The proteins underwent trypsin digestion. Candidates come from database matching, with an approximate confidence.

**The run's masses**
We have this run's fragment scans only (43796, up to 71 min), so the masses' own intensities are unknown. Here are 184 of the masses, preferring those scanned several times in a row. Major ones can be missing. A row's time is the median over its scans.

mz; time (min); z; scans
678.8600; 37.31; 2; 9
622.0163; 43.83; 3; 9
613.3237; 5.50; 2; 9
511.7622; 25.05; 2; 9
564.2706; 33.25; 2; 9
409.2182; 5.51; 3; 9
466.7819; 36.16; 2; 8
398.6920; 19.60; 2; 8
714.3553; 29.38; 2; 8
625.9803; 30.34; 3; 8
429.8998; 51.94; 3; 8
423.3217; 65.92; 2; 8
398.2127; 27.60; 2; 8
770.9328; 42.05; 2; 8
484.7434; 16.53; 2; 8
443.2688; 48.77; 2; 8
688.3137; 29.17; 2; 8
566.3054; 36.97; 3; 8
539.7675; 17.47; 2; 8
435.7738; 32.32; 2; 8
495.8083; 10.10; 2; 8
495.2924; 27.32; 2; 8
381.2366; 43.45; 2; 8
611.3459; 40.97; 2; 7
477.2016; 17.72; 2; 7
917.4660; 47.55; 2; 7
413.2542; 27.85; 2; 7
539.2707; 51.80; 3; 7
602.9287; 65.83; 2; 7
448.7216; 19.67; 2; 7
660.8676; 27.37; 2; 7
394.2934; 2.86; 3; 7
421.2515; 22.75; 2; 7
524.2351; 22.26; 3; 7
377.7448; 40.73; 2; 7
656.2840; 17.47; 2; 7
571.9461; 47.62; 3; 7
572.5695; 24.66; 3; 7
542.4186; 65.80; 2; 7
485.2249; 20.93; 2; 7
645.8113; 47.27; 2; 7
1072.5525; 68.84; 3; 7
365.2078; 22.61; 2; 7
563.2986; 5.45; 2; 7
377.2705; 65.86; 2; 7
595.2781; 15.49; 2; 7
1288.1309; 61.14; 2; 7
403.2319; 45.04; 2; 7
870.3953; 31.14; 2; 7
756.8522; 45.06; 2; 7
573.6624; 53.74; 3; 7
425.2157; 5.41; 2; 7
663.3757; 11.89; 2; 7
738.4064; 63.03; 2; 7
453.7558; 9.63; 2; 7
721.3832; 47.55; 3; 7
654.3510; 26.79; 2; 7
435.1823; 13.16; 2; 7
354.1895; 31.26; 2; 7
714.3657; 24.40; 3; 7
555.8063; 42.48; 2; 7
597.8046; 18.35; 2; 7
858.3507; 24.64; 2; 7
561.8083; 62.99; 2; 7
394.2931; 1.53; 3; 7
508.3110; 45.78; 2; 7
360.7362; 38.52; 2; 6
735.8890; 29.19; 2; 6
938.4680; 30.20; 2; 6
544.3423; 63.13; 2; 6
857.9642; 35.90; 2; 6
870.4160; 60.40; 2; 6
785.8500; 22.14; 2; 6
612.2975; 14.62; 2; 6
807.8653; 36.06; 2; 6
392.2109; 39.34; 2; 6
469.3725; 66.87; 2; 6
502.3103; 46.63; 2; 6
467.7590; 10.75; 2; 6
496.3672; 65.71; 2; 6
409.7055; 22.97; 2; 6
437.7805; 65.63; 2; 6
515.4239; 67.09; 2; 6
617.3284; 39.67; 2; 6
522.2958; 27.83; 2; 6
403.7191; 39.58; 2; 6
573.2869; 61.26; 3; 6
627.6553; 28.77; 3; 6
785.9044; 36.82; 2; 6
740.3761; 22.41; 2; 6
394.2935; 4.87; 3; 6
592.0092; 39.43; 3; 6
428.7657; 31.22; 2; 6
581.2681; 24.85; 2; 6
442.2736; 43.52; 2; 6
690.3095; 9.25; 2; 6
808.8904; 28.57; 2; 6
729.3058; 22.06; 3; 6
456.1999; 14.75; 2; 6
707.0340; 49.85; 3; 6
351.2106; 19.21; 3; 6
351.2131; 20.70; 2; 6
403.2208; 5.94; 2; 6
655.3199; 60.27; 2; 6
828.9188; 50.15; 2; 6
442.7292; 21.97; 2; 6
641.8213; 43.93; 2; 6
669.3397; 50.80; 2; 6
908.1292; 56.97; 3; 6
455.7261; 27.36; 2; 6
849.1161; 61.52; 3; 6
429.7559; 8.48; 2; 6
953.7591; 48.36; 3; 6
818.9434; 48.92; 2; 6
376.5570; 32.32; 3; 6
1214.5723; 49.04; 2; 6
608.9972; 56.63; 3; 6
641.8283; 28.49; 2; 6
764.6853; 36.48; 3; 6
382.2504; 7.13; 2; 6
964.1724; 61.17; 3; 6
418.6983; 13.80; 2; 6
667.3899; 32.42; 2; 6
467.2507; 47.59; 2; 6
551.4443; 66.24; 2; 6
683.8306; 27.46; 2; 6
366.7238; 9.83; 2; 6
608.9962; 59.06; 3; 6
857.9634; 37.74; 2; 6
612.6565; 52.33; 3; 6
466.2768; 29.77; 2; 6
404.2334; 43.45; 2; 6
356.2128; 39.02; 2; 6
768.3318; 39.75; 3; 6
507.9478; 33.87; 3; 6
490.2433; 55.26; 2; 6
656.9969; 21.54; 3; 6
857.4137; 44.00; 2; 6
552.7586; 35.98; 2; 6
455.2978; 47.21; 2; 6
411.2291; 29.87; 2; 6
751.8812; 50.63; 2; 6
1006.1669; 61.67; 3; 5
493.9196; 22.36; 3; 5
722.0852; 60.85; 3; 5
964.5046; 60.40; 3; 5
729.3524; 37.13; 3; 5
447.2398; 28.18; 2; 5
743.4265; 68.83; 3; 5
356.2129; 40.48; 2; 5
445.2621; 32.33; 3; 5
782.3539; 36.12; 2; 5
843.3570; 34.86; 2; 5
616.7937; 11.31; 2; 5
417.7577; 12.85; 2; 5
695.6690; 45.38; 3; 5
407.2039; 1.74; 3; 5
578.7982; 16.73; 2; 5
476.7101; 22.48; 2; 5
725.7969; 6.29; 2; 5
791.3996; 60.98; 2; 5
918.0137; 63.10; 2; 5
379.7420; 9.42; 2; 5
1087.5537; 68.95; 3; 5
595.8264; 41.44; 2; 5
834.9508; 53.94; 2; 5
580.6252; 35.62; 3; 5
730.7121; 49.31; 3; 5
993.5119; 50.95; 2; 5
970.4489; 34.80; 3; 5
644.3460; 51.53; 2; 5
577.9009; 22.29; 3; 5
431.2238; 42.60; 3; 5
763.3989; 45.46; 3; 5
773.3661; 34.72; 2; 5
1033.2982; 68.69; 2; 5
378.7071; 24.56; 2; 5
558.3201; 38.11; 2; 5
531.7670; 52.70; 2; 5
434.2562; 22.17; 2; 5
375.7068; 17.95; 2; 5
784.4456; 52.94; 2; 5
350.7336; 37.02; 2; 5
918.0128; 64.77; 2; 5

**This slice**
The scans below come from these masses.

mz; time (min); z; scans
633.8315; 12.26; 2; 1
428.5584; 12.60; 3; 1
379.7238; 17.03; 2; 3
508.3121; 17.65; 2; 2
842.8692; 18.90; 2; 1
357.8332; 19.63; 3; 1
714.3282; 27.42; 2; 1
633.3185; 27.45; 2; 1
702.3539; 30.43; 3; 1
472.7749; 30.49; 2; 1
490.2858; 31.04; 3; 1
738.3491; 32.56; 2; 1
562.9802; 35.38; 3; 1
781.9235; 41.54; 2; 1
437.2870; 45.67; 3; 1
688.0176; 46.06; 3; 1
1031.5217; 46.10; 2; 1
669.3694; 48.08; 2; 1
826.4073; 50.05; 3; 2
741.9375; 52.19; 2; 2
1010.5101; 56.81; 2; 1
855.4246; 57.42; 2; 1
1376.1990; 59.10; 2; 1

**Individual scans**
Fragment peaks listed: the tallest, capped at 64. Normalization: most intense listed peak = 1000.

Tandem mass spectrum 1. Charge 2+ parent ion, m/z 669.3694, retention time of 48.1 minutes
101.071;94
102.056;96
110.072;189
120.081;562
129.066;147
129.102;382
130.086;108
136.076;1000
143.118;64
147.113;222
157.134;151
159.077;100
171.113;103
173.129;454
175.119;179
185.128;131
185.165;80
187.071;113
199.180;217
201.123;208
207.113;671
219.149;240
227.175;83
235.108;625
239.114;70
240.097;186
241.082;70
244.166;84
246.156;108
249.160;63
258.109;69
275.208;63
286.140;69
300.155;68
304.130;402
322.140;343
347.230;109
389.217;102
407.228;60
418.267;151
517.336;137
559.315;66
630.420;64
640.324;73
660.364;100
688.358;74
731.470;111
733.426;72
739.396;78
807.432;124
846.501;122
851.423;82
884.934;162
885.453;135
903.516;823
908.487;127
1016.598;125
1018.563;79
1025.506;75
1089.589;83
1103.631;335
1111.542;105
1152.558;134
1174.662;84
Matched peaks:
imm(Y): 136.076
y(9)+: 903.516
a(2)+: 207.113
b(2)+: 235.108
int(SI-CO): 173.129
b(3)-H2O+: 304.130
y(1)-H2O+: 129.102
b(3)+: 322.140
y(11)+: 1103.631
y(1)+: 147.113
int(SI): 201.123
y(4)+: 418.267
y(5)+: 517.336
y(10)+: 1016.598
y(8)+: 846.501
y(7)+: 731.470
y(3)+: 347.230
y(1)-NH3+: 130.086
int(IG): 171.113
int(AS): 159.077
prec-H2O++: 660.364
y(12)+: 1174.662
int(IGD): 286.140
y(6)+: 630.420
int(IG-CO): 143.118
Possible sequences:
1. YASIGDTIVATVK	high

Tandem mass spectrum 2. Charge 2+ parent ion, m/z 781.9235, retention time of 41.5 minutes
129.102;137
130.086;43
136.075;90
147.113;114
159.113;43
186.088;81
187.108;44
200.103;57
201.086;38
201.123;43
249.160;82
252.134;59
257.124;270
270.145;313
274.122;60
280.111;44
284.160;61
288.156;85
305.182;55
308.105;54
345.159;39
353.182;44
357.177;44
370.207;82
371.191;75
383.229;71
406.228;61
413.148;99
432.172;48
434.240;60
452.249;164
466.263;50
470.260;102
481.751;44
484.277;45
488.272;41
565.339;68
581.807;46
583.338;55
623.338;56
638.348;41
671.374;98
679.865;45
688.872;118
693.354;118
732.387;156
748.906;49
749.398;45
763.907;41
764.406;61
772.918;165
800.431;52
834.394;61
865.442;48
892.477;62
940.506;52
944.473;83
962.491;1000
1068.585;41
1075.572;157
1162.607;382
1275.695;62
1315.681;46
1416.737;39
Matched peaks: nothing assigned
Possible sequences: no peptide assigned

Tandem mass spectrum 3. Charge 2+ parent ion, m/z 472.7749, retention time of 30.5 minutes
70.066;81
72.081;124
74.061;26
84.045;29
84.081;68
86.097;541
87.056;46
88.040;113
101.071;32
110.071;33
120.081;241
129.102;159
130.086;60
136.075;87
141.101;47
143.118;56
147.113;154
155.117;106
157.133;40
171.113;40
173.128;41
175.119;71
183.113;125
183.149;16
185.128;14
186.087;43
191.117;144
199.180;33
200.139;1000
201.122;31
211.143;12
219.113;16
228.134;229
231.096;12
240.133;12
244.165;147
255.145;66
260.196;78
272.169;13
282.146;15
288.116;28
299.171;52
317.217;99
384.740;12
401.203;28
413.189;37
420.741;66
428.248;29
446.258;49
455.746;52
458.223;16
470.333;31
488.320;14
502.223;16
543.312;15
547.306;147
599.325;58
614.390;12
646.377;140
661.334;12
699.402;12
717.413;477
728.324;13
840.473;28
Matched peaks:
a(2)+: 200.139
imm(L/I): 86.097
y(7)+: 717.413
b(2)+: 228.134
y(1)-H2O+: 129.102
y(1)+: 147.113
y(5)+: 547.306
y(6)+: 646.377
int(VT-H2O): 183.113
imm(V): 72.081
y(3)+: 317.217
y(2)+: 260.196
imm(K-NH3): 84.081
y(1)-NH3+: 130.086
int(AV-CO): 143.118
b(3)+: 299.171
y(4)+: 446.258
a(1)+: 87.056
int(VT-CO): 173.128
int(IA-CO): 157.133
int(AV): 171.113
int(VT): 201.122
imm(E-H2O): 84.045
y(4)-H2O+: 428.248
int(AVTE): 401.203
int(TEG): 288.116
imm(T): 74.061
b(3)-NH3+: 282.146
int(IA): 185.128
y(7)-H2O+: 699.402
int(TE): 231.096
Possible sequences:
1. NIAVTEGLK	high

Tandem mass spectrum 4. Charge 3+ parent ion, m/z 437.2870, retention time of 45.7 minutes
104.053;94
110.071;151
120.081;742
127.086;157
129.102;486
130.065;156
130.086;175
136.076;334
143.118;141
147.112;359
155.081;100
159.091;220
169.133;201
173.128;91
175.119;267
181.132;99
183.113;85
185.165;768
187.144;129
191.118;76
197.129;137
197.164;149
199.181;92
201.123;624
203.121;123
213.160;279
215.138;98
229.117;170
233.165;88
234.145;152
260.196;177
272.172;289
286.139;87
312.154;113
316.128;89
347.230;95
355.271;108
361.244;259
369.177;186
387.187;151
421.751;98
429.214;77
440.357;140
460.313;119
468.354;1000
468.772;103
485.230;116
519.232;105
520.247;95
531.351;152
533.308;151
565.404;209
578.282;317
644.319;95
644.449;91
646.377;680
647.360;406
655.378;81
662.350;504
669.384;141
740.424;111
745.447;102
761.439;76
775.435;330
Matched peaks:
b(4)+: 468.354
y(6)+: 646.377
y(1)-H2O+: 129.102
y(1)+: 147.112
y(3)+: 361.244
b(5)+: 565.404
b(3)-H2O++: 169.133
y(2)+: 260.196
y(1)-NH3+: 130.086
y(5)+: 531.351
int(DAVT): 387.187
a(4)+: 440.357
y(4)+: 460.313
int(PVD): 312.154
b(3)+: 355.271
y(7)+: 745.447
y(8)++: 421.751
int(VDA): 286.139
Possible sequences:
1. KILLPVDAVTIK	high

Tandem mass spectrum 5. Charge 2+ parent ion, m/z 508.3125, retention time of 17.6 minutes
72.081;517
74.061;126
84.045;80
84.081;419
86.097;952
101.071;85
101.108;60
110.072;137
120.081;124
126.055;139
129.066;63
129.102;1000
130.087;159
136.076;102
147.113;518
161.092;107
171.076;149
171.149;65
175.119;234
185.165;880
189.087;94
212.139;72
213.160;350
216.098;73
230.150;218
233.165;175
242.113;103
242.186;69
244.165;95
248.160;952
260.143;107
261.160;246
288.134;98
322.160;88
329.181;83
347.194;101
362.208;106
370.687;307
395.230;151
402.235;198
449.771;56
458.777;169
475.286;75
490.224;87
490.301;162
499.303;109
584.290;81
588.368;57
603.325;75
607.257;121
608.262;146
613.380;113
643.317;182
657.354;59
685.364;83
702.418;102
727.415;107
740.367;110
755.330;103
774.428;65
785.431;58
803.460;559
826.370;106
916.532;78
Matched peaks:
y(1)-H2O+: 129.102
imm(L/I): 86.097
a(2)+: 185.165
y(7)+: 803.460
y(1)+: 147.113
imm(V): 72.081
imm(K-NH3): 84.081
b(2)+: 213.160
y(7)++: 402.235
y(8)++: 458.777
y(1)-NH3+: 130.087
imm(T): 74.061
prec-H2O++: 499.303
y(6)+: 702.418
y(3)+: 347.194
y(3)-H2O+: 329.181
imm(E-H2O): 84.045
y(8)+: 916.532
y(4)+: 475.286
imm(K): 101.108
y(5)+: 588.368
y(8)-H2O++: 449.771
Possible sequences:
1. VLTNLKAEK	high

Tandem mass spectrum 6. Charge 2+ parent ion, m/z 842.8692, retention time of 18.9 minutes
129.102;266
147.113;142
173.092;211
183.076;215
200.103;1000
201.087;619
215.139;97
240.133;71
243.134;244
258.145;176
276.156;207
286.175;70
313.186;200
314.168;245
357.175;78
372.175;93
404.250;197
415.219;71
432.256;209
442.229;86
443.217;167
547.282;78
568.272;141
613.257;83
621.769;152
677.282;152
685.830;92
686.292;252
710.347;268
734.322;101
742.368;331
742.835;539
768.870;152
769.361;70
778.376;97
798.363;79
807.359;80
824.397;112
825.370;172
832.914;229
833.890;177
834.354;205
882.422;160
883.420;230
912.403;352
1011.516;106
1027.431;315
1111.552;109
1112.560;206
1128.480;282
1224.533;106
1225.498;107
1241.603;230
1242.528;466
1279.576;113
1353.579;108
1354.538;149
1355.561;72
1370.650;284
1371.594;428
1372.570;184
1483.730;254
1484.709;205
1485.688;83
Matched peaks:
b(2)+: 201.087
y(12)++: 742.835
y(10)+: 1242.528
y(7)+: 912.403
y(8)+: 1027.431
y(9)+: 1128.480
y(5)+: 710.347
y(1)-H2O+: 129.102
y(11)++: 686.292
b(3)+: 314.168
int(EI): 243.134
b(2)-H2O+: 183.076
a(2)+: 173.092
y(3)+: 432.256
y(2)+: 276.156
prec-NH3++: 834.354
y(2)-H2O+: 258.145
y(6)+: 825.370
b(4)+: 443.217
y(10)++: 621.769
y(11)-H2O++: 677.282
y(11)-NH3+: 1354.538
y(1)+: 147.113
y(11)-H2O+: 1353.579
y(10)-NH3+: 1225.498
y(10)-H2O+: 1224.533
y(12)-NH3++: 734.322
int(EI-CO): 215.139
int(EIE): 372.175
y(10)-NH3++: 613.257
y(13)++: 807.359
int(IEN): 357.175
y(4)+: 547.282
a(4)+: 415.219
a(3)+: 286.175
Possible sequences:
1. AEIENTDSDYDREK	high
Probably mixed in: AQIEETKSEFDKEK/2 at m/z 841.42, with b(2)+ 200.103, b(3)+ 313.186, y(3)+ 404.250, b(4)+ 442.229, y(7)+ 882.422

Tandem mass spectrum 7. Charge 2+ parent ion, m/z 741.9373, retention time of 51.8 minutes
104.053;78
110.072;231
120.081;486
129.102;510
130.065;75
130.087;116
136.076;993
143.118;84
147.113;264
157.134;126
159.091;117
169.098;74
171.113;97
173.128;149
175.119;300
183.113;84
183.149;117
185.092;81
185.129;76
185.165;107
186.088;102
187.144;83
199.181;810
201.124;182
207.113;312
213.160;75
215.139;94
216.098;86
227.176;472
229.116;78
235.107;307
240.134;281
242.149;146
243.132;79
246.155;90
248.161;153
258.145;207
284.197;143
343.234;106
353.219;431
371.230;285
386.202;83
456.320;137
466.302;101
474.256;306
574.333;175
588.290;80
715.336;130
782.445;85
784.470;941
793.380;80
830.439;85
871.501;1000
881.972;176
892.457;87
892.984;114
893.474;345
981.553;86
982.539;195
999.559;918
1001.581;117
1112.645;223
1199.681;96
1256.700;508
Matched peaks:
y(8)+: 871.501
y(7)+: 784.470
y(9)+: 999.559
a(2)+: 199.181
y(12)+: 1256.700
b(2)+: 227.176
b(4)-H2O+: 353.219
y(1)+: 175.119
b(4)+: 371.230
int(LGS-H2O): 240.134
y(10)+: 1112.645
int(LGS): 258.145
y(9)-NH3+: 982.539
int(SI): 201.124
y(5)+: 574.333
int(SI-CO): 173.128
int(IQ): 242.149
b(3)+: 284.197
int(LA-CO): 157.134
a(4)+: 343.234
b(5)-H2O+: 466.302
int(LG): 171.113
y(11)+: 1199.681
int(IT): 215.139
y(2)+: 246.155
int(QS): 216.098
y(9)-H2O+: 981.553
int(SI-H2O): 183.113
int(LG-CO): 143.118
int(IT-CO): 187.144
int(GSIQ): 386.202
int(SP): 185.092
int(LA): 185.129
Possible sequences:
1. LLGSIQSPITNLAR	high

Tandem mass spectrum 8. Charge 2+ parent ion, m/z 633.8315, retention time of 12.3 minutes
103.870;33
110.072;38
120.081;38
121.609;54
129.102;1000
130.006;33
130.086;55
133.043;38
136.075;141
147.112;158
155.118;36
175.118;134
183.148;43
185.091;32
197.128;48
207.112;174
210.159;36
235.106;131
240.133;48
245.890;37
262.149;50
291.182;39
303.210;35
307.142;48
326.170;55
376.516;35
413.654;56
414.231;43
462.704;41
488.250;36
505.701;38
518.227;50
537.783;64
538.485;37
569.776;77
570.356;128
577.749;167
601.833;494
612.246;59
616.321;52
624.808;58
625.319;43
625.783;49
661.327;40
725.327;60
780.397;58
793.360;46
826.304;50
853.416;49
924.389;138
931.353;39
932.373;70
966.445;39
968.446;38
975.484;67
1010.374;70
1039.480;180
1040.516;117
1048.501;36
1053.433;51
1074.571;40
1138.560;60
Matched peaks:
y(1)-H2O+: 129.102
y(9)+: 1039.480
y(1)+: 147.112
y(10)++: 569.776
y(9)-CH4SO+: 975.484
y(10)-CH4SO++: 537.783
y(6)+: 725.327
y(10)+: 1138.560
y(5)+: 612.246
prec-H2O++: 624.808
y(1)-NH3+: 130.086
y(7)+: 853.416
y(2)+: 307.142
b(4)+: 414.231
prec-NH3++: 625.319
y(6)-CH4SO+: 661.327
imm(C(cam)): 133.043
y(8)+: 968.446
b(2)-H2O+: 210.159
Possible sequences:
1. KVADKLTGM(ox)C(cam)K	high

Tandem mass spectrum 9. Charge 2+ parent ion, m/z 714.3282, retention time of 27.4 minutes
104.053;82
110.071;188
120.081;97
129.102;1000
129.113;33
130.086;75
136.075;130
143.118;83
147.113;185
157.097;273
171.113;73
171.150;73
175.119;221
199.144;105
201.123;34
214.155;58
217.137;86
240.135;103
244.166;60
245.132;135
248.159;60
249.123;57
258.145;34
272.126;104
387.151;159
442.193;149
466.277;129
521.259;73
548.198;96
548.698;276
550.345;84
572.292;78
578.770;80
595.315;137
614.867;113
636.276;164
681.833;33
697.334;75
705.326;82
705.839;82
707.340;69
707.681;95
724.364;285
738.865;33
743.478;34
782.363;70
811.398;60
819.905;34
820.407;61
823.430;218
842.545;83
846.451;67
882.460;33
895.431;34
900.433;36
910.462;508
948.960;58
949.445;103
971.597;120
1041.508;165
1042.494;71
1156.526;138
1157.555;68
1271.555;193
Matched peaks:
a(2)+: 129.102
y(7)+: 910.462
y(5)+: 724.364
b(2)+: 157.097
y(6)+: 823.430
y(10)+: 1271.555
y(1)+: 147.113
y(8)+: 1041.508
y(10)++: 636.276
b(4)+: 387.151
y(9)+: 1156.526
y(4)+: 595.315
imm(Y): 136.075
y(3)+: 466.277
b(3)+: 272.126
prec-H2O++: 705.326
imm(M): 104.053
y(9)++: 578.770
y(1)-NH3+: 130.086
y(8)++: 521.259
y(5)-NH3+: 707.340
imm(R): 129.113
Possible sequences:
1. GVDDMSVEEYRK	high

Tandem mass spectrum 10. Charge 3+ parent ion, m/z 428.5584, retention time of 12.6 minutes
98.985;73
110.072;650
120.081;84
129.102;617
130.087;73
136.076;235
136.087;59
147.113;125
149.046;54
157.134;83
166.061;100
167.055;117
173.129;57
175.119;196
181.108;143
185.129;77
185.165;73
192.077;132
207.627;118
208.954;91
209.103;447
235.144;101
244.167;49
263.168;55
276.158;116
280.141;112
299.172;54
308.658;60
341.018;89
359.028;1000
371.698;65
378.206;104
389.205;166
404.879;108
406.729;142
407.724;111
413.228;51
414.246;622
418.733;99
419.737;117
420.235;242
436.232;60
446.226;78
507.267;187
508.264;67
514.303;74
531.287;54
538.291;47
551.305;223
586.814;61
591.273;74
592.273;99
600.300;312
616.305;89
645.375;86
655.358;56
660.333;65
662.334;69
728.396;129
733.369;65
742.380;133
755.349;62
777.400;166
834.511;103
Matched peaks:
imm(H): 110.072
y(4)+: 414.246
b(2)+: 209.103
y(5)+: 551.305
y(1)+: 175.119
b(5)+: 507.267
y(7)+: 777.400
y(7)++: 389.205
a(2)+: 181.108
y(4)++: 207.627
y(5)++: 276.158
b(3)+: 280.141
y(11)+++: 404.879
y(8)++: 446.226
y(6)-H2O+: 662.334
b(7)+: 733.369
int(HALN): 436.232
int(ALN): 299.172
y(10)++: 538.291
Possible sequences:
1. AHALNPEHPAAR	high

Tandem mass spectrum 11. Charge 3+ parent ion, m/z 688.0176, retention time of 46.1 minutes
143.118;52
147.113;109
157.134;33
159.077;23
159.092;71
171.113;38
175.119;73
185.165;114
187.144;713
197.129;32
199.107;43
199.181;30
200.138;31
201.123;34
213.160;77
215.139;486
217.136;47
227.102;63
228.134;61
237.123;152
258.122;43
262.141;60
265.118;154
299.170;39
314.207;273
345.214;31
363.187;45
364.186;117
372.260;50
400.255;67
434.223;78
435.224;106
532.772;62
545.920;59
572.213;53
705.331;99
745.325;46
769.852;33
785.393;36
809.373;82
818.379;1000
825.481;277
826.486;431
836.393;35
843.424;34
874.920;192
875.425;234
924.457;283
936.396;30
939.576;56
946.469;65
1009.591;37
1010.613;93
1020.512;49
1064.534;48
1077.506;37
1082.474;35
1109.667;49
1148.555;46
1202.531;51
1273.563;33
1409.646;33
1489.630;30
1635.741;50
Matched peaks:
y(14)++: 818.379
a(2)+: 187.144
b(2)+: 215.139
y(16)++: 924.457
b(3)+: 314.207
y(15)++ isotope: 875.425
y(15)++: 874.920
int(IV-CO): 185.165
y(1)+: 147.113
y(12)++: 705.331
y(14)-H2O++: 809.373
y(4)+: 434.223
int(IV): 213.160
int(PE): 227.102
y(9)++: 532.772
y(2)+: 262.141
y(14)+: 1635.741
y(9)+: 1064.534
y(3)+: 363.187
int(PE-CO): 199.107
y(13)++: 769.852
y(12)+: 1409.646
b(2)-H2O+: 197.129
Possible sequences:
1. TIVLPETEDMRTIEATDK	low
2. TIVLPETEDMRTLEATDK	low
The I/L forms fit the peaks equally well.

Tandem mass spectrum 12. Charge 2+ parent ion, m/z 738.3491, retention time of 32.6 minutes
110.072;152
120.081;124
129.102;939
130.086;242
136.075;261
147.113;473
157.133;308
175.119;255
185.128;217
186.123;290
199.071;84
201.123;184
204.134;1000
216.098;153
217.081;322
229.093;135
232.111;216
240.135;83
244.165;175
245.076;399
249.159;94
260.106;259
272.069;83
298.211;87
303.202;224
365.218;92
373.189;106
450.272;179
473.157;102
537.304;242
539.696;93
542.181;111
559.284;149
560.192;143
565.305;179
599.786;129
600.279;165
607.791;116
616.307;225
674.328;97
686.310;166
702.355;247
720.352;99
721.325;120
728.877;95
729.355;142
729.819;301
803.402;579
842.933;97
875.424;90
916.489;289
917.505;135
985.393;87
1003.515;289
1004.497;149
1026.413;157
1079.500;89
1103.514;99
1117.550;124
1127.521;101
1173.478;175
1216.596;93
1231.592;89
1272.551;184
Matched peaks:
y(2)+: 204.134
y(1)-H2O+: 129.102
y(7)+: 803.402
y(1)+: 147.113
b(2)+: 245.076
a(2)+: 217.081
prec-NH3++: 729.819
y(2)-H2O+: 186.123
y(9)+: 1003.515
y(8)+: 916.489
y(6)+: 702.355
y(1)-NH3+: 130.086
y(11)++: 616.307
y(3)+: 303.202
int(SI): 201.123
b(11)+: 1272.551
y(4)+: 450.272
y(5)+: 565.305
b(10)+: 1173.478
b(9)+: 1026.413
imm(H): 110.072
y(10)++: 559.284
b(5)+: 560.192
int(NN): 229.093
y(10)+: 1117.550
imm(F): 120.081
y(11)-NH3++: 607.791
b(5)-H2O+: 542.181
b(4)+: 473.157
y(11)+: 1231.592
Possible sequences:
1. DENNSITHDFVGK	fairly high

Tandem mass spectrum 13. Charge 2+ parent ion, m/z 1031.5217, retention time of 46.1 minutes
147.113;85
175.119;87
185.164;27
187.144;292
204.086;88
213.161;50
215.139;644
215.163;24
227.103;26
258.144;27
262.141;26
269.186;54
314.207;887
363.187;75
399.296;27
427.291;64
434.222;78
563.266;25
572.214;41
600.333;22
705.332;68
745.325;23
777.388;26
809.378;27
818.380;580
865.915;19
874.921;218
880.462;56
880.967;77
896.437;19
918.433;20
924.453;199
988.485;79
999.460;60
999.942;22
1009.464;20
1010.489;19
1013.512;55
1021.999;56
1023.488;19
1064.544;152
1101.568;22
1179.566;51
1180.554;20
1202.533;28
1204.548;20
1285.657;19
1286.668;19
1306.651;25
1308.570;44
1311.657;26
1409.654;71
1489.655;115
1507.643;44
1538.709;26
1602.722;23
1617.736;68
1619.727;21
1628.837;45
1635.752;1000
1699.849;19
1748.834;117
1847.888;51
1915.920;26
Matched peaks:
y(14)+: 1635.752
b(3)+: 314.207
b(2)+: 215.139
y(14)++: 818.380
a(2)+: 187.144
y(15)++: 874.921
y(16)++: 924.453
y(9)+: 1064.544
y(15)+: 1748.834
y(1)+: 147.113
y(4)+: 434.222
y(3)+: 363.187
y(12)+: 1409.654
y(14)-H2O+: 1617.736
y(12)++: 705.332
b(4)+: 427.291
y(16)+: 1847.888
y(10)+: 1179.566
int(IV): 213.161
y(14)-H2O++: 809.378
int(IV-CO): 185.164
a(4)+: 399.296
y(2)+: 262.141
b(17)+: 1915.920
int(PE): 227.103
y(13)+: 1538.709
y(5)+: 563.266
b(15)+: 1699.849
y(15)-H2O++: 865.915
b(11)+ isotope: 1286.668
b(11)+: 1285.657
Possible sequences:
1. TIVLPETEDMRTIEATDK	low
2. TIVLPETEDMRTLEATDK	low
The I/L forms fit the peaks equally well.

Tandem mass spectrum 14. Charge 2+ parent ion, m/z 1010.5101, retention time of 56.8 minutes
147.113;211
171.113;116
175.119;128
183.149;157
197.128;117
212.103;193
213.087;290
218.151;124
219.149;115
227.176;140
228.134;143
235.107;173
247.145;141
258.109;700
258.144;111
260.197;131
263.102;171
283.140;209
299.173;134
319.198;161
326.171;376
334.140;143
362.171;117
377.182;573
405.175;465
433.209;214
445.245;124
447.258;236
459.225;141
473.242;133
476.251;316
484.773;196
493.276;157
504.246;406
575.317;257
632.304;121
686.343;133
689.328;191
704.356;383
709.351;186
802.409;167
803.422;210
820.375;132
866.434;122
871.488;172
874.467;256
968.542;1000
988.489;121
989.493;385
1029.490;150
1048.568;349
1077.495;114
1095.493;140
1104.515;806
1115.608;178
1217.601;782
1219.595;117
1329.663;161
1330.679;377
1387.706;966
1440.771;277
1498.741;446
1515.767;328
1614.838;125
Matched peaks:
y(14)+: 1387.706
y(11)+: 1104.515
y(12)+: 1217.601
b(3)+: 258.109
a(4)+: 377.182
b(4)+: 405.175
y(15)-NH3+: 1498.741
b(5)+: 504.246
y(10)+: 989.493
y(7)+: 704.356
y(13)+: 1330.679
y(15)+: 1515.767
a(5)+: 476.251
y(6)+: 575.317
y(9)+: 874.467
y(5)+: 447.258
int(ADFV): 433.209
y(1)+: 147.113
y(8)+: 803.422
b(7)+: 689.328
int(DF-CO): 235.107
int(DF): 263.102
b(8)+: 802.409
y(3)+: 319.198
int(VQ): 228.134
int(ADF): 334.140
int(FV): 247.145
int(LI): 227.176
int(QGL): 299.173
y(7)-H2O+: 686.343
y(16)+: 1614.838
y(2)+: 218.151
b(6)+: 632.304
int(DFV): 362.171
int(GL): 171.113
int(FV-CO): 219.149
Possible sequences:
1. AADFVQGLIDDAVEQGATAK with an M+1 precursor	high

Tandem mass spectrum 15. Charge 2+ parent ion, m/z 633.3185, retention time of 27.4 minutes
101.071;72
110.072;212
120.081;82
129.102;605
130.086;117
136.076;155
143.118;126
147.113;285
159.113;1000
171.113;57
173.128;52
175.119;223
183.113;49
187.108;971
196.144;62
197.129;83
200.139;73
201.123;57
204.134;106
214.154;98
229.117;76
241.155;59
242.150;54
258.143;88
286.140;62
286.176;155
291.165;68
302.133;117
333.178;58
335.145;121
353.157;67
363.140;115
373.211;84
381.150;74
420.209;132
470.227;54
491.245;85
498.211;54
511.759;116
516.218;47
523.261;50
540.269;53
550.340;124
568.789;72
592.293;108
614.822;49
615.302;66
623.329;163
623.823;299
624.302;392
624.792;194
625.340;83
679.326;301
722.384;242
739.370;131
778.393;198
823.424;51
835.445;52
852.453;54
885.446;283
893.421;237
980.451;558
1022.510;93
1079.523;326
Matched peaks:
a(2)+: 159.113
b(2)+: 187.108
y(1)-H2O+: 129.102
y(10)+: 980.451
y(11)+: 1079.523
y(7)+: 679.326
y(1)+: 147.113
y(9)+: 893.421
y(8)+: 778.393
b(3)+: 286.176
y(4)+: 420.209
int(VSD): 302.133
y(1)-NH3+: 130.086
y(6)+: 592.293
y(2)+: 204.134
y(5)+: 491.245
b(4)+: 373.211
y(3)+: 333.178
b(5)-H2O+: 470.227
y(11)++: 540.269
Possible sequences:
1. SVVSDVSTASEGK	fairly high

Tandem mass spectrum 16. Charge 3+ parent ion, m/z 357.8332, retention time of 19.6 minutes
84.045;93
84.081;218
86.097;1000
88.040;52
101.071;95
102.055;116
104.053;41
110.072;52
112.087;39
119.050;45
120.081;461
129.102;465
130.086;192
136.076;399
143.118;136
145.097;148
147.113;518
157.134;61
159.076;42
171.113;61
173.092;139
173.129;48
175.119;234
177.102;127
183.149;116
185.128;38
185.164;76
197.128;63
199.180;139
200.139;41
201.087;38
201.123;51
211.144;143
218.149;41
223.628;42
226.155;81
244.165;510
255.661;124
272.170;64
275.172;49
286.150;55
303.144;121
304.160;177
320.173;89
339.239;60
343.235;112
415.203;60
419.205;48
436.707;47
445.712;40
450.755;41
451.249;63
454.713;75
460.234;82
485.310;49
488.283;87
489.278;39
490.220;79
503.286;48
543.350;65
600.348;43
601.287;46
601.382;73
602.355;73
Matched peaks:
imm(F): 120.081
imm(Y): 136.076
y(1)+: 175.119
y(2)+: 304.160
b(2)-NH3+: 303.144
imm(E): 102.055
imm(E-H2O): 84.045
b(2)+: 320.173
y(4)+: 490.220
y(7)++: 454.713
y(2)-H2O+: 286.150
imm(D): 88.040
int(RFD): 419.205
y(7)-H2O++: 445.712
imm(R-NH3): 112.087
Possible sequences:
1. YRFDGEER	high

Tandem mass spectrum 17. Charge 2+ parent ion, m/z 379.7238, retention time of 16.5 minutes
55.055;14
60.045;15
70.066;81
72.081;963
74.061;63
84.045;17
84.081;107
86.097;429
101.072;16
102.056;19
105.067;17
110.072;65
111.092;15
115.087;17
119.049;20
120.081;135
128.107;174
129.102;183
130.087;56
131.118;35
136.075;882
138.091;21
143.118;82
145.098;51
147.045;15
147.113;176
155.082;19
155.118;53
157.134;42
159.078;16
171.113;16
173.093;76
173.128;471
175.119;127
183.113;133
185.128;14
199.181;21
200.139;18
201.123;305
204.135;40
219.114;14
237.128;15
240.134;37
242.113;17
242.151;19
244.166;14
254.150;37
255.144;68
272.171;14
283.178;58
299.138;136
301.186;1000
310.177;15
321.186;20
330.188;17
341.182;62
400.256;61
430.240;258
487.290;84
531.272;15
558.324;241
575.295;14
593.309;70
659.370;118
Matched peaks:
y(3)+: 301.186
imm(V): 72.081
a(2)+: 173.128
b(2)+: 201.123
y(6)+: 558.324
y(1)-H2O+: 129.102
y(1)+: 147.113
b(2)-H2O+: 183.113
y(7)+: 659.370
imm(K-NH3): 84.081
y(5)+: 487.290
imm(P): 70.066
int(TA): 173.093
imm(T): 74.061
b(4)-H2O+: 341.182
y(4)+: 400.256
y(3)-H2O+: 283.178
y(1)-NH3+: 130.087
int(TA-CO): 145.098
y(2)+: 204.135
b(3)-H2O+: 254.150
y(7)-H2O++: 321.186
int(PG): 155.082
y(7)++: 330.188
int(AS): 159.078
imm(S): 60.045
a(3)+: 244.166
Possible sequences:
1. VTASVPGK	high

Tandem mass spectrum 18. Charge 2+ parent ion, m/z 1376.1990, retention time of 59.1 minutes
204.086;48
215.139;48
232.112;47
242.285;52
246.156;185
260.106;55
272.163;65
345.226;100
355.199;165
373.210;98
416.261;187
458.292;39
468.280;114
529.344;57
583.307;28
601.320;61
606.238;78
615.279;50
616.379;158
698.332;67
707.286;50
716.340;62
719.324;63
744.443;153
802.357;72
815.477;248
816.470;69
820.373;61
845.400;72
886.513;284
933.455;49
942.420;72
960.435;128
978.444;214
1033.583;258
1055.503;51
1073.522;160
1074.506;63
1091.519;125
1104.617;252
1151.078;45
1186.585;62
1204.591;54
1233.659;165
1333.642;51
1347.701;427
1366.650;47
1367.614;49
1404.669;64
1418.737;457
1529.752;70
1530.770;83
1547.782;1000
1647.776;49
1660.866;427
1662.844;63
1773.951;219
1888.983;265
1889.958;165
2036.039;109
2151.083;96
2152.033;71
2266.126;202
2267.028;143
Matched peaks:
y(15)+: 1547.782
y(14)+: 1418.737
y(16)+: 1660.866
y(13)+: 1347.701
y(9)+: 886.513
y(18)+: 1888.983
y(10)+: 1033.583
y(11)+: 1104.617
y(8)+: 815.477
y(17)+: 1773.951
b(9)+: 978.444
y(21)+: 2266.126
y(4)+: 416.261
y(2)+: 246.156
b(4)-H2O+: 355.199
y(12)+: 1233.659
b(10)-H2O+: 1073.522
y(6)+: 616.379
y(7)+: 744.443
b(9)-H2O+: 960.435
b(10)+: 1091.519
b(5)-H2O+: 468.280
y(19)+: 2036.039
y(3)+: 345.226
b(4)+: 373.210
y(20)+: 2151.083
y(15)-NH3+: 1530.770
b(8)-H2O+: 845.400
y(15)-H2O+: 1529.752
b(7)-H2O+: 698.332
b(3)+: 272.163
b(13)+: 1404.669
b(11)-H2O+: 1186.585
b(7)+: 716.340
b(6)+: 601.320
y(5)+: 529.344
b(11)+: 1204.591
b(12)+: 1333.642
b(15)+: 1647.776
int(LT): 215.139
b(6)-H2O+: 583.307
Possible sequences:
1. TGLTIDDFDLIEANEAFAAQSIAVAR	high

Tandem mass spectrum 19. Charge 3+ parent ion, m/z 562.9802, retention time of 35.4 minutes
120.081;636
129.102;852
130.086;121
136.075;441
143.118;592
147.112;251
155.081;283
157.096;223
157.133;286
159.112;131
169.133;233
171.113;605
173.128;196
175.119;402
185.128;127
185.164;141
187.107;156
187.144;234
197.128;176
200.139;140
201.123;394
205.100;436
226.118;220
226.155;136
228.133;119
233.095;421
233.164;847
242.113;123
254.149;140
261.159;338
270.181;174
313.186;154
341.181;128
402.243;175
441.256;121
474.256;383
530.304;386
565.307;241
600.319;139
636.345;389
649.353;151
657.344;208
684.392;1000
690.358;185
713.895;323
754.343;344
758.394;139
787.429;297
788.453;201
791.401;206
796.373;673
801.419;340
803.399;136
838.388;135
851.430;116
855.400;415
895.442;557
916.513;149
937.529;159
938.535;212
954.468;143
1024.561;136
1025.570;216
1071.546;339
Matched peaks:
a(2)+: 233.164
imm(F): 120.081
y(1)+: 175.119
y(4)+: 530.304
y(7)+: 801.419
y(10)+: 1071.546
b(2)+: 261.159
y(13)++: 713.895
y(14)++: 787.429
y(12)++: 657.344
y(3)+: 402.243
y(11)++: 600.319
Possible sequences:
1. IFINKGNVDGVQINR	high

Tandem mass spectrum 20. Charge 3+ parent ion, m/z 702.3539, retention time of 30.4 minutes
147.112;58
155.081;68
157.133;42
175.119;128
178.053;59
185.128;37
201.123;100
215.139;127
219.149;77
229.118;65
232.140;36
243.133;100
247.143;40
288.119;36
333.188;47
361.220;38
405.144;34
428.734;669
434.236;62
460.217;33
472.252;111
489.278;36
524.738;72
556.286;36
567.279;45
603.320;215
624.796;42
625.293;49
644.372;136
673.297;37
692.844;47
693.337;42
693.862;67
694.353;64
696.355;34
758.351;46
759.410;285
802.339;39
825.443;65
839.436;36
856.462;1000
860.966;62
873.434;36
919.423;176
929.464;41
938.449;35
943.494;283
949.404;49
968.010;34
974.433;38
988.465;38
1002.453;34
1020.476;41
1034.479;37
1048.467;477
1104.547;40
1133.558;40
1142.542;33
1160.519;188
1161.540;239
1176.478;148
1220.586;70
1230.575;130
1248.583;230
Matched peaks:
y(8)+: 856.462
y(8)++: 428.734
b(9)+: 1048.467
y(7)+: 759.410
y(9)+: 943.494
b(11)+: 1248.583
y(5)+: 603.320
b(8)+: 919.423
b(11)-H2O+: 1230.575
y(1)+: 175.119
int(EL-CO): 215.139
y(9)++: 472.252
int(EL): 243.133
int(LS): 201.123
a(2)+: 219.149
b(9)++: 524.738
a(11)+: 1220.586
int(PG): 155.081
b(11)++ isotope: 625.293
b(11)++: 624.796
a(9)+: 1020.476
b(2)+: 247.143
y(3)+: 361.220
y(8)-NH3+: 839.436
y(4)+: 489.278
b(8)++: 460.217
Possible sequences:
1. VFTRENGDELSPGVNQSVR with an M+1 precursor	high

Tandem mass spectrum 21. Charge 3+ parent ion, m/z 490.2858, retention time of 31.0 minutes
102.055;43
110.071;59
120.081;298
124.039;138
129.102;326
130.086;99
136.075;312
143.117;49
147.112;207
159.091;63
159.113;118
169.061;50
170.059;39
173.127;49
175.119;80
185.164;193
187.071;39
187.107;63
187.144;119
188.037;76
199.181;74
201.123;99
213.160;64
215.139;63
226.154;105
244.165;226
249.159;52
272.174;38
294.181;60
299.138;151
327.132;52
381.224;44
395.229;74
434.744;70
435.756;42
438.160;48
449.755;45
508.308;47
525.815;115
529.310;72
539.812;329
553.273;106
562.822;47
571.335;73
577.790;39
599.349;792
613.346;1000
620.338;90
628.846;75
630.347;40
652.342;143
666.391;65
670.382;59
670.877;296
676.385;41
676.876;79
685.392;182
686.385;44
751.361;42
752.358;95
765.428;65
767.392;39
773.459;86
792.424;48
Matched peaks:
b(10)++: 613.346
b(9)++: 539.812
y(1)-H2O+: 129.102
imm(F): 120.081
y(2)+: 244.165
y(1)+: 147.112
a(2)+: 185.164
y(11)++: 685.392
y(2)-H2O+: 226.154
y(1)-NH3+: 130.086
y(10)-NH3++: 620.338
y(11)-NH3++: 676.876
y(10)++: 628.846
y(9)++: 571.335
b(7)++: 434.744
b(2)+: 213.160
y(9)-NH3++: 562.822
y(9)+++: 381.224
y(11)-H2O++: 676.385
Possible sequences:
1. VIDRPMRPLFPK	high

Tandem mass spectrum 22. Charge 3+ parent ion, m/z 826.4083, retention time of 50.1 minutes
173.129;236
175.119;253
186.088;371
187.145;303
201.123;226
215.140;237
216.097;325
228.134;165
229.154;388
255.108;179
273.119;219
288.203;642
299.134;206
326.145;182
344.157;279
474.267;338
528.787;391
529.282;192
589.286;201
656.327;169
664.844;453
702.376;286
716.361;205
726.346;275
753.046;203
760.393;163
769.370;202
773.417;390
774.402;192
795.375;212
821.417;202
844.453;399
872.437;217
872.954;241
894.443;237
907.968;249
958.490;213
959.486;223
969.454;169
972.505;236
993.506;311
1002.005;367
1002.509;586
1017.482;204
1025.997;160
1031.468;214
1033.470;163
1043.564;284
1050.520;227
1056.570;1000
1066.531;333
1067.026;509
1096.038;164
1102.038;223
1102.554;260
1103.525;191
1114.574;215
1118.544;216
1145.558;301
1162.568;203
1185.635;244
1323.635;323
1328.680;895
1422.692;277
Matched peaks:
y(12)+: 1328.680
y(19)++: 1067.026
y(12)++: 664.844
b(2)+: 216.097
y(18)++: 993.506
b(3)+: 344.157
y(1)+: 175.119
y(10)+: 1118.544
b(9)-H2O+: 1031.468
y(9)+: 1017.482
y(15)++: 821.417
b(3)-H2O+: 326.145
y(12)-NH3++: 656.327
y(7)+: 760.393
Possible sequences:
1. TNQFTGWVDVPLTEQGEAEAKR with an M+1 precursor	fairly high

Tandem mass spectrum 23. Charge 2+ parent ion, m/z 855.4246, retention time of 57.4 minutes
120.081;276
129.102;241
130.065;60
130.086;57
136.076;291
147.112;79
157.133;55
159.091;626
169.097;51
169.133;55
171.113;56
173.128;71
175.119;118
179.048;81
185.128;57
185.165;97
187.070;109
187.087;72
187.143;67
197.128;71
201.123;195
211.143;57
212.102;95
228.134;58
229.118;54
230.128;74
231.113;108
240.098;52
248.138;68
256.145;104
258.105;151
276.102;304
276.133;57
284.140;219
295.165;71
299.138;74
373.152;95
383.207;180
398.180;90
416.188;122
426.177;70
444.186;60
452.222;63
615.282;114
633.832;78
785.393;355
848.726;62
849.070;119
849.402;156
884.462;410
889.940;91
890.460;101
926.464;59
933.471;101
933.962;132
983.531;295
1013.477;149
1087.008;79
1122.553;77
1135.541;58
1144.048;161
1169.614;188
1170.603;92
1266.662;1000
Matched peaks:
y(11)+: 1266.662
imm(W): 159.091
y(8)+: 884.462
y(7)+: 785.393
y(9)+: 983.531
imm(Y): 136.076
int(WP): 284.140
y(10)+: 1169.614
int(PWV): 383.207
b(3)+: 258.105
y(1)+: 175.119
y(5)+: 615.282
b(2)+: 187.070
int(WP-CO): 256.145
y(11)++: 633.832
b(4)-H2O+: 426.177
y(4)+: 452.222
b(4)+: 444.186
int(GL): 171.113
b(3)-H2O+: 240.098
Possible sequences:
1. EGAWPWVVGLYYGGR	high

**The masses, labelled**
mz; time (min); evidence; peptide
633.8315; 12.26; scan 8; KVADKLTGM(ox)C(cam)K
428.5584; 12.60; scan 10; AHALNPEHPAAR
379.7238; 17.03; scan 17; VTASVPGK
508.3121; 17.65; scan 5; VLTNLKAEK
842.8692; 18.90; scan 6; AEIENTDSDYDREK
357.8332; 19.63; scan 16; YRFDGEER
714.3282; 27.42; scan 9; GVDDMSVEEYRK
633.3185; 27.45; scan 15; SVVSDVSTASEGK
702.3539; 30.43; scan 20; VFTRENGDELSPGVNQSVR with an M+1 precursor
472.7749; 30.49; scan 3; NIAVTEGLK
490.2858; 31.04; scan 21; VIDRPMRPLFPK
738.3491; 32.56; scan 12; DENNSITHDFVGK
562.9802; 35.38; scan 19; IFINKGNVDGVQINR
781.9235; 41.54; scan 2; unknown
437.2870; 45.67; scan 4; KILLPVDAVTIK
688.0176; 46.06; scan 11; TIVLPETEDMRTIEATDK (I or L uncertain)
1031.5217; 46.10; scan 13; TIVLPETEDMRTIEATDK (I or L uncertain)
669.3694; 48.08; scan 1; YASIGDTIVATVK
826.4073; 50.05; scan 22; TNQFTGWVDVPLTEQGEAEAKR with an M+1 precursor
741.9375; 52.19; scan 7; LLGSIQSPITNLAR
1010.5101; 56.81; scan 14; AADFVQGLIDDAVEQGATAK with an M+1 precursor
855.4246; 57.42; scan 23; EGAWPWVVGLYYGGR
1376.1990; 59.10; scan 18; TGLTIDDFDLIEANEAFAAQSIAVAR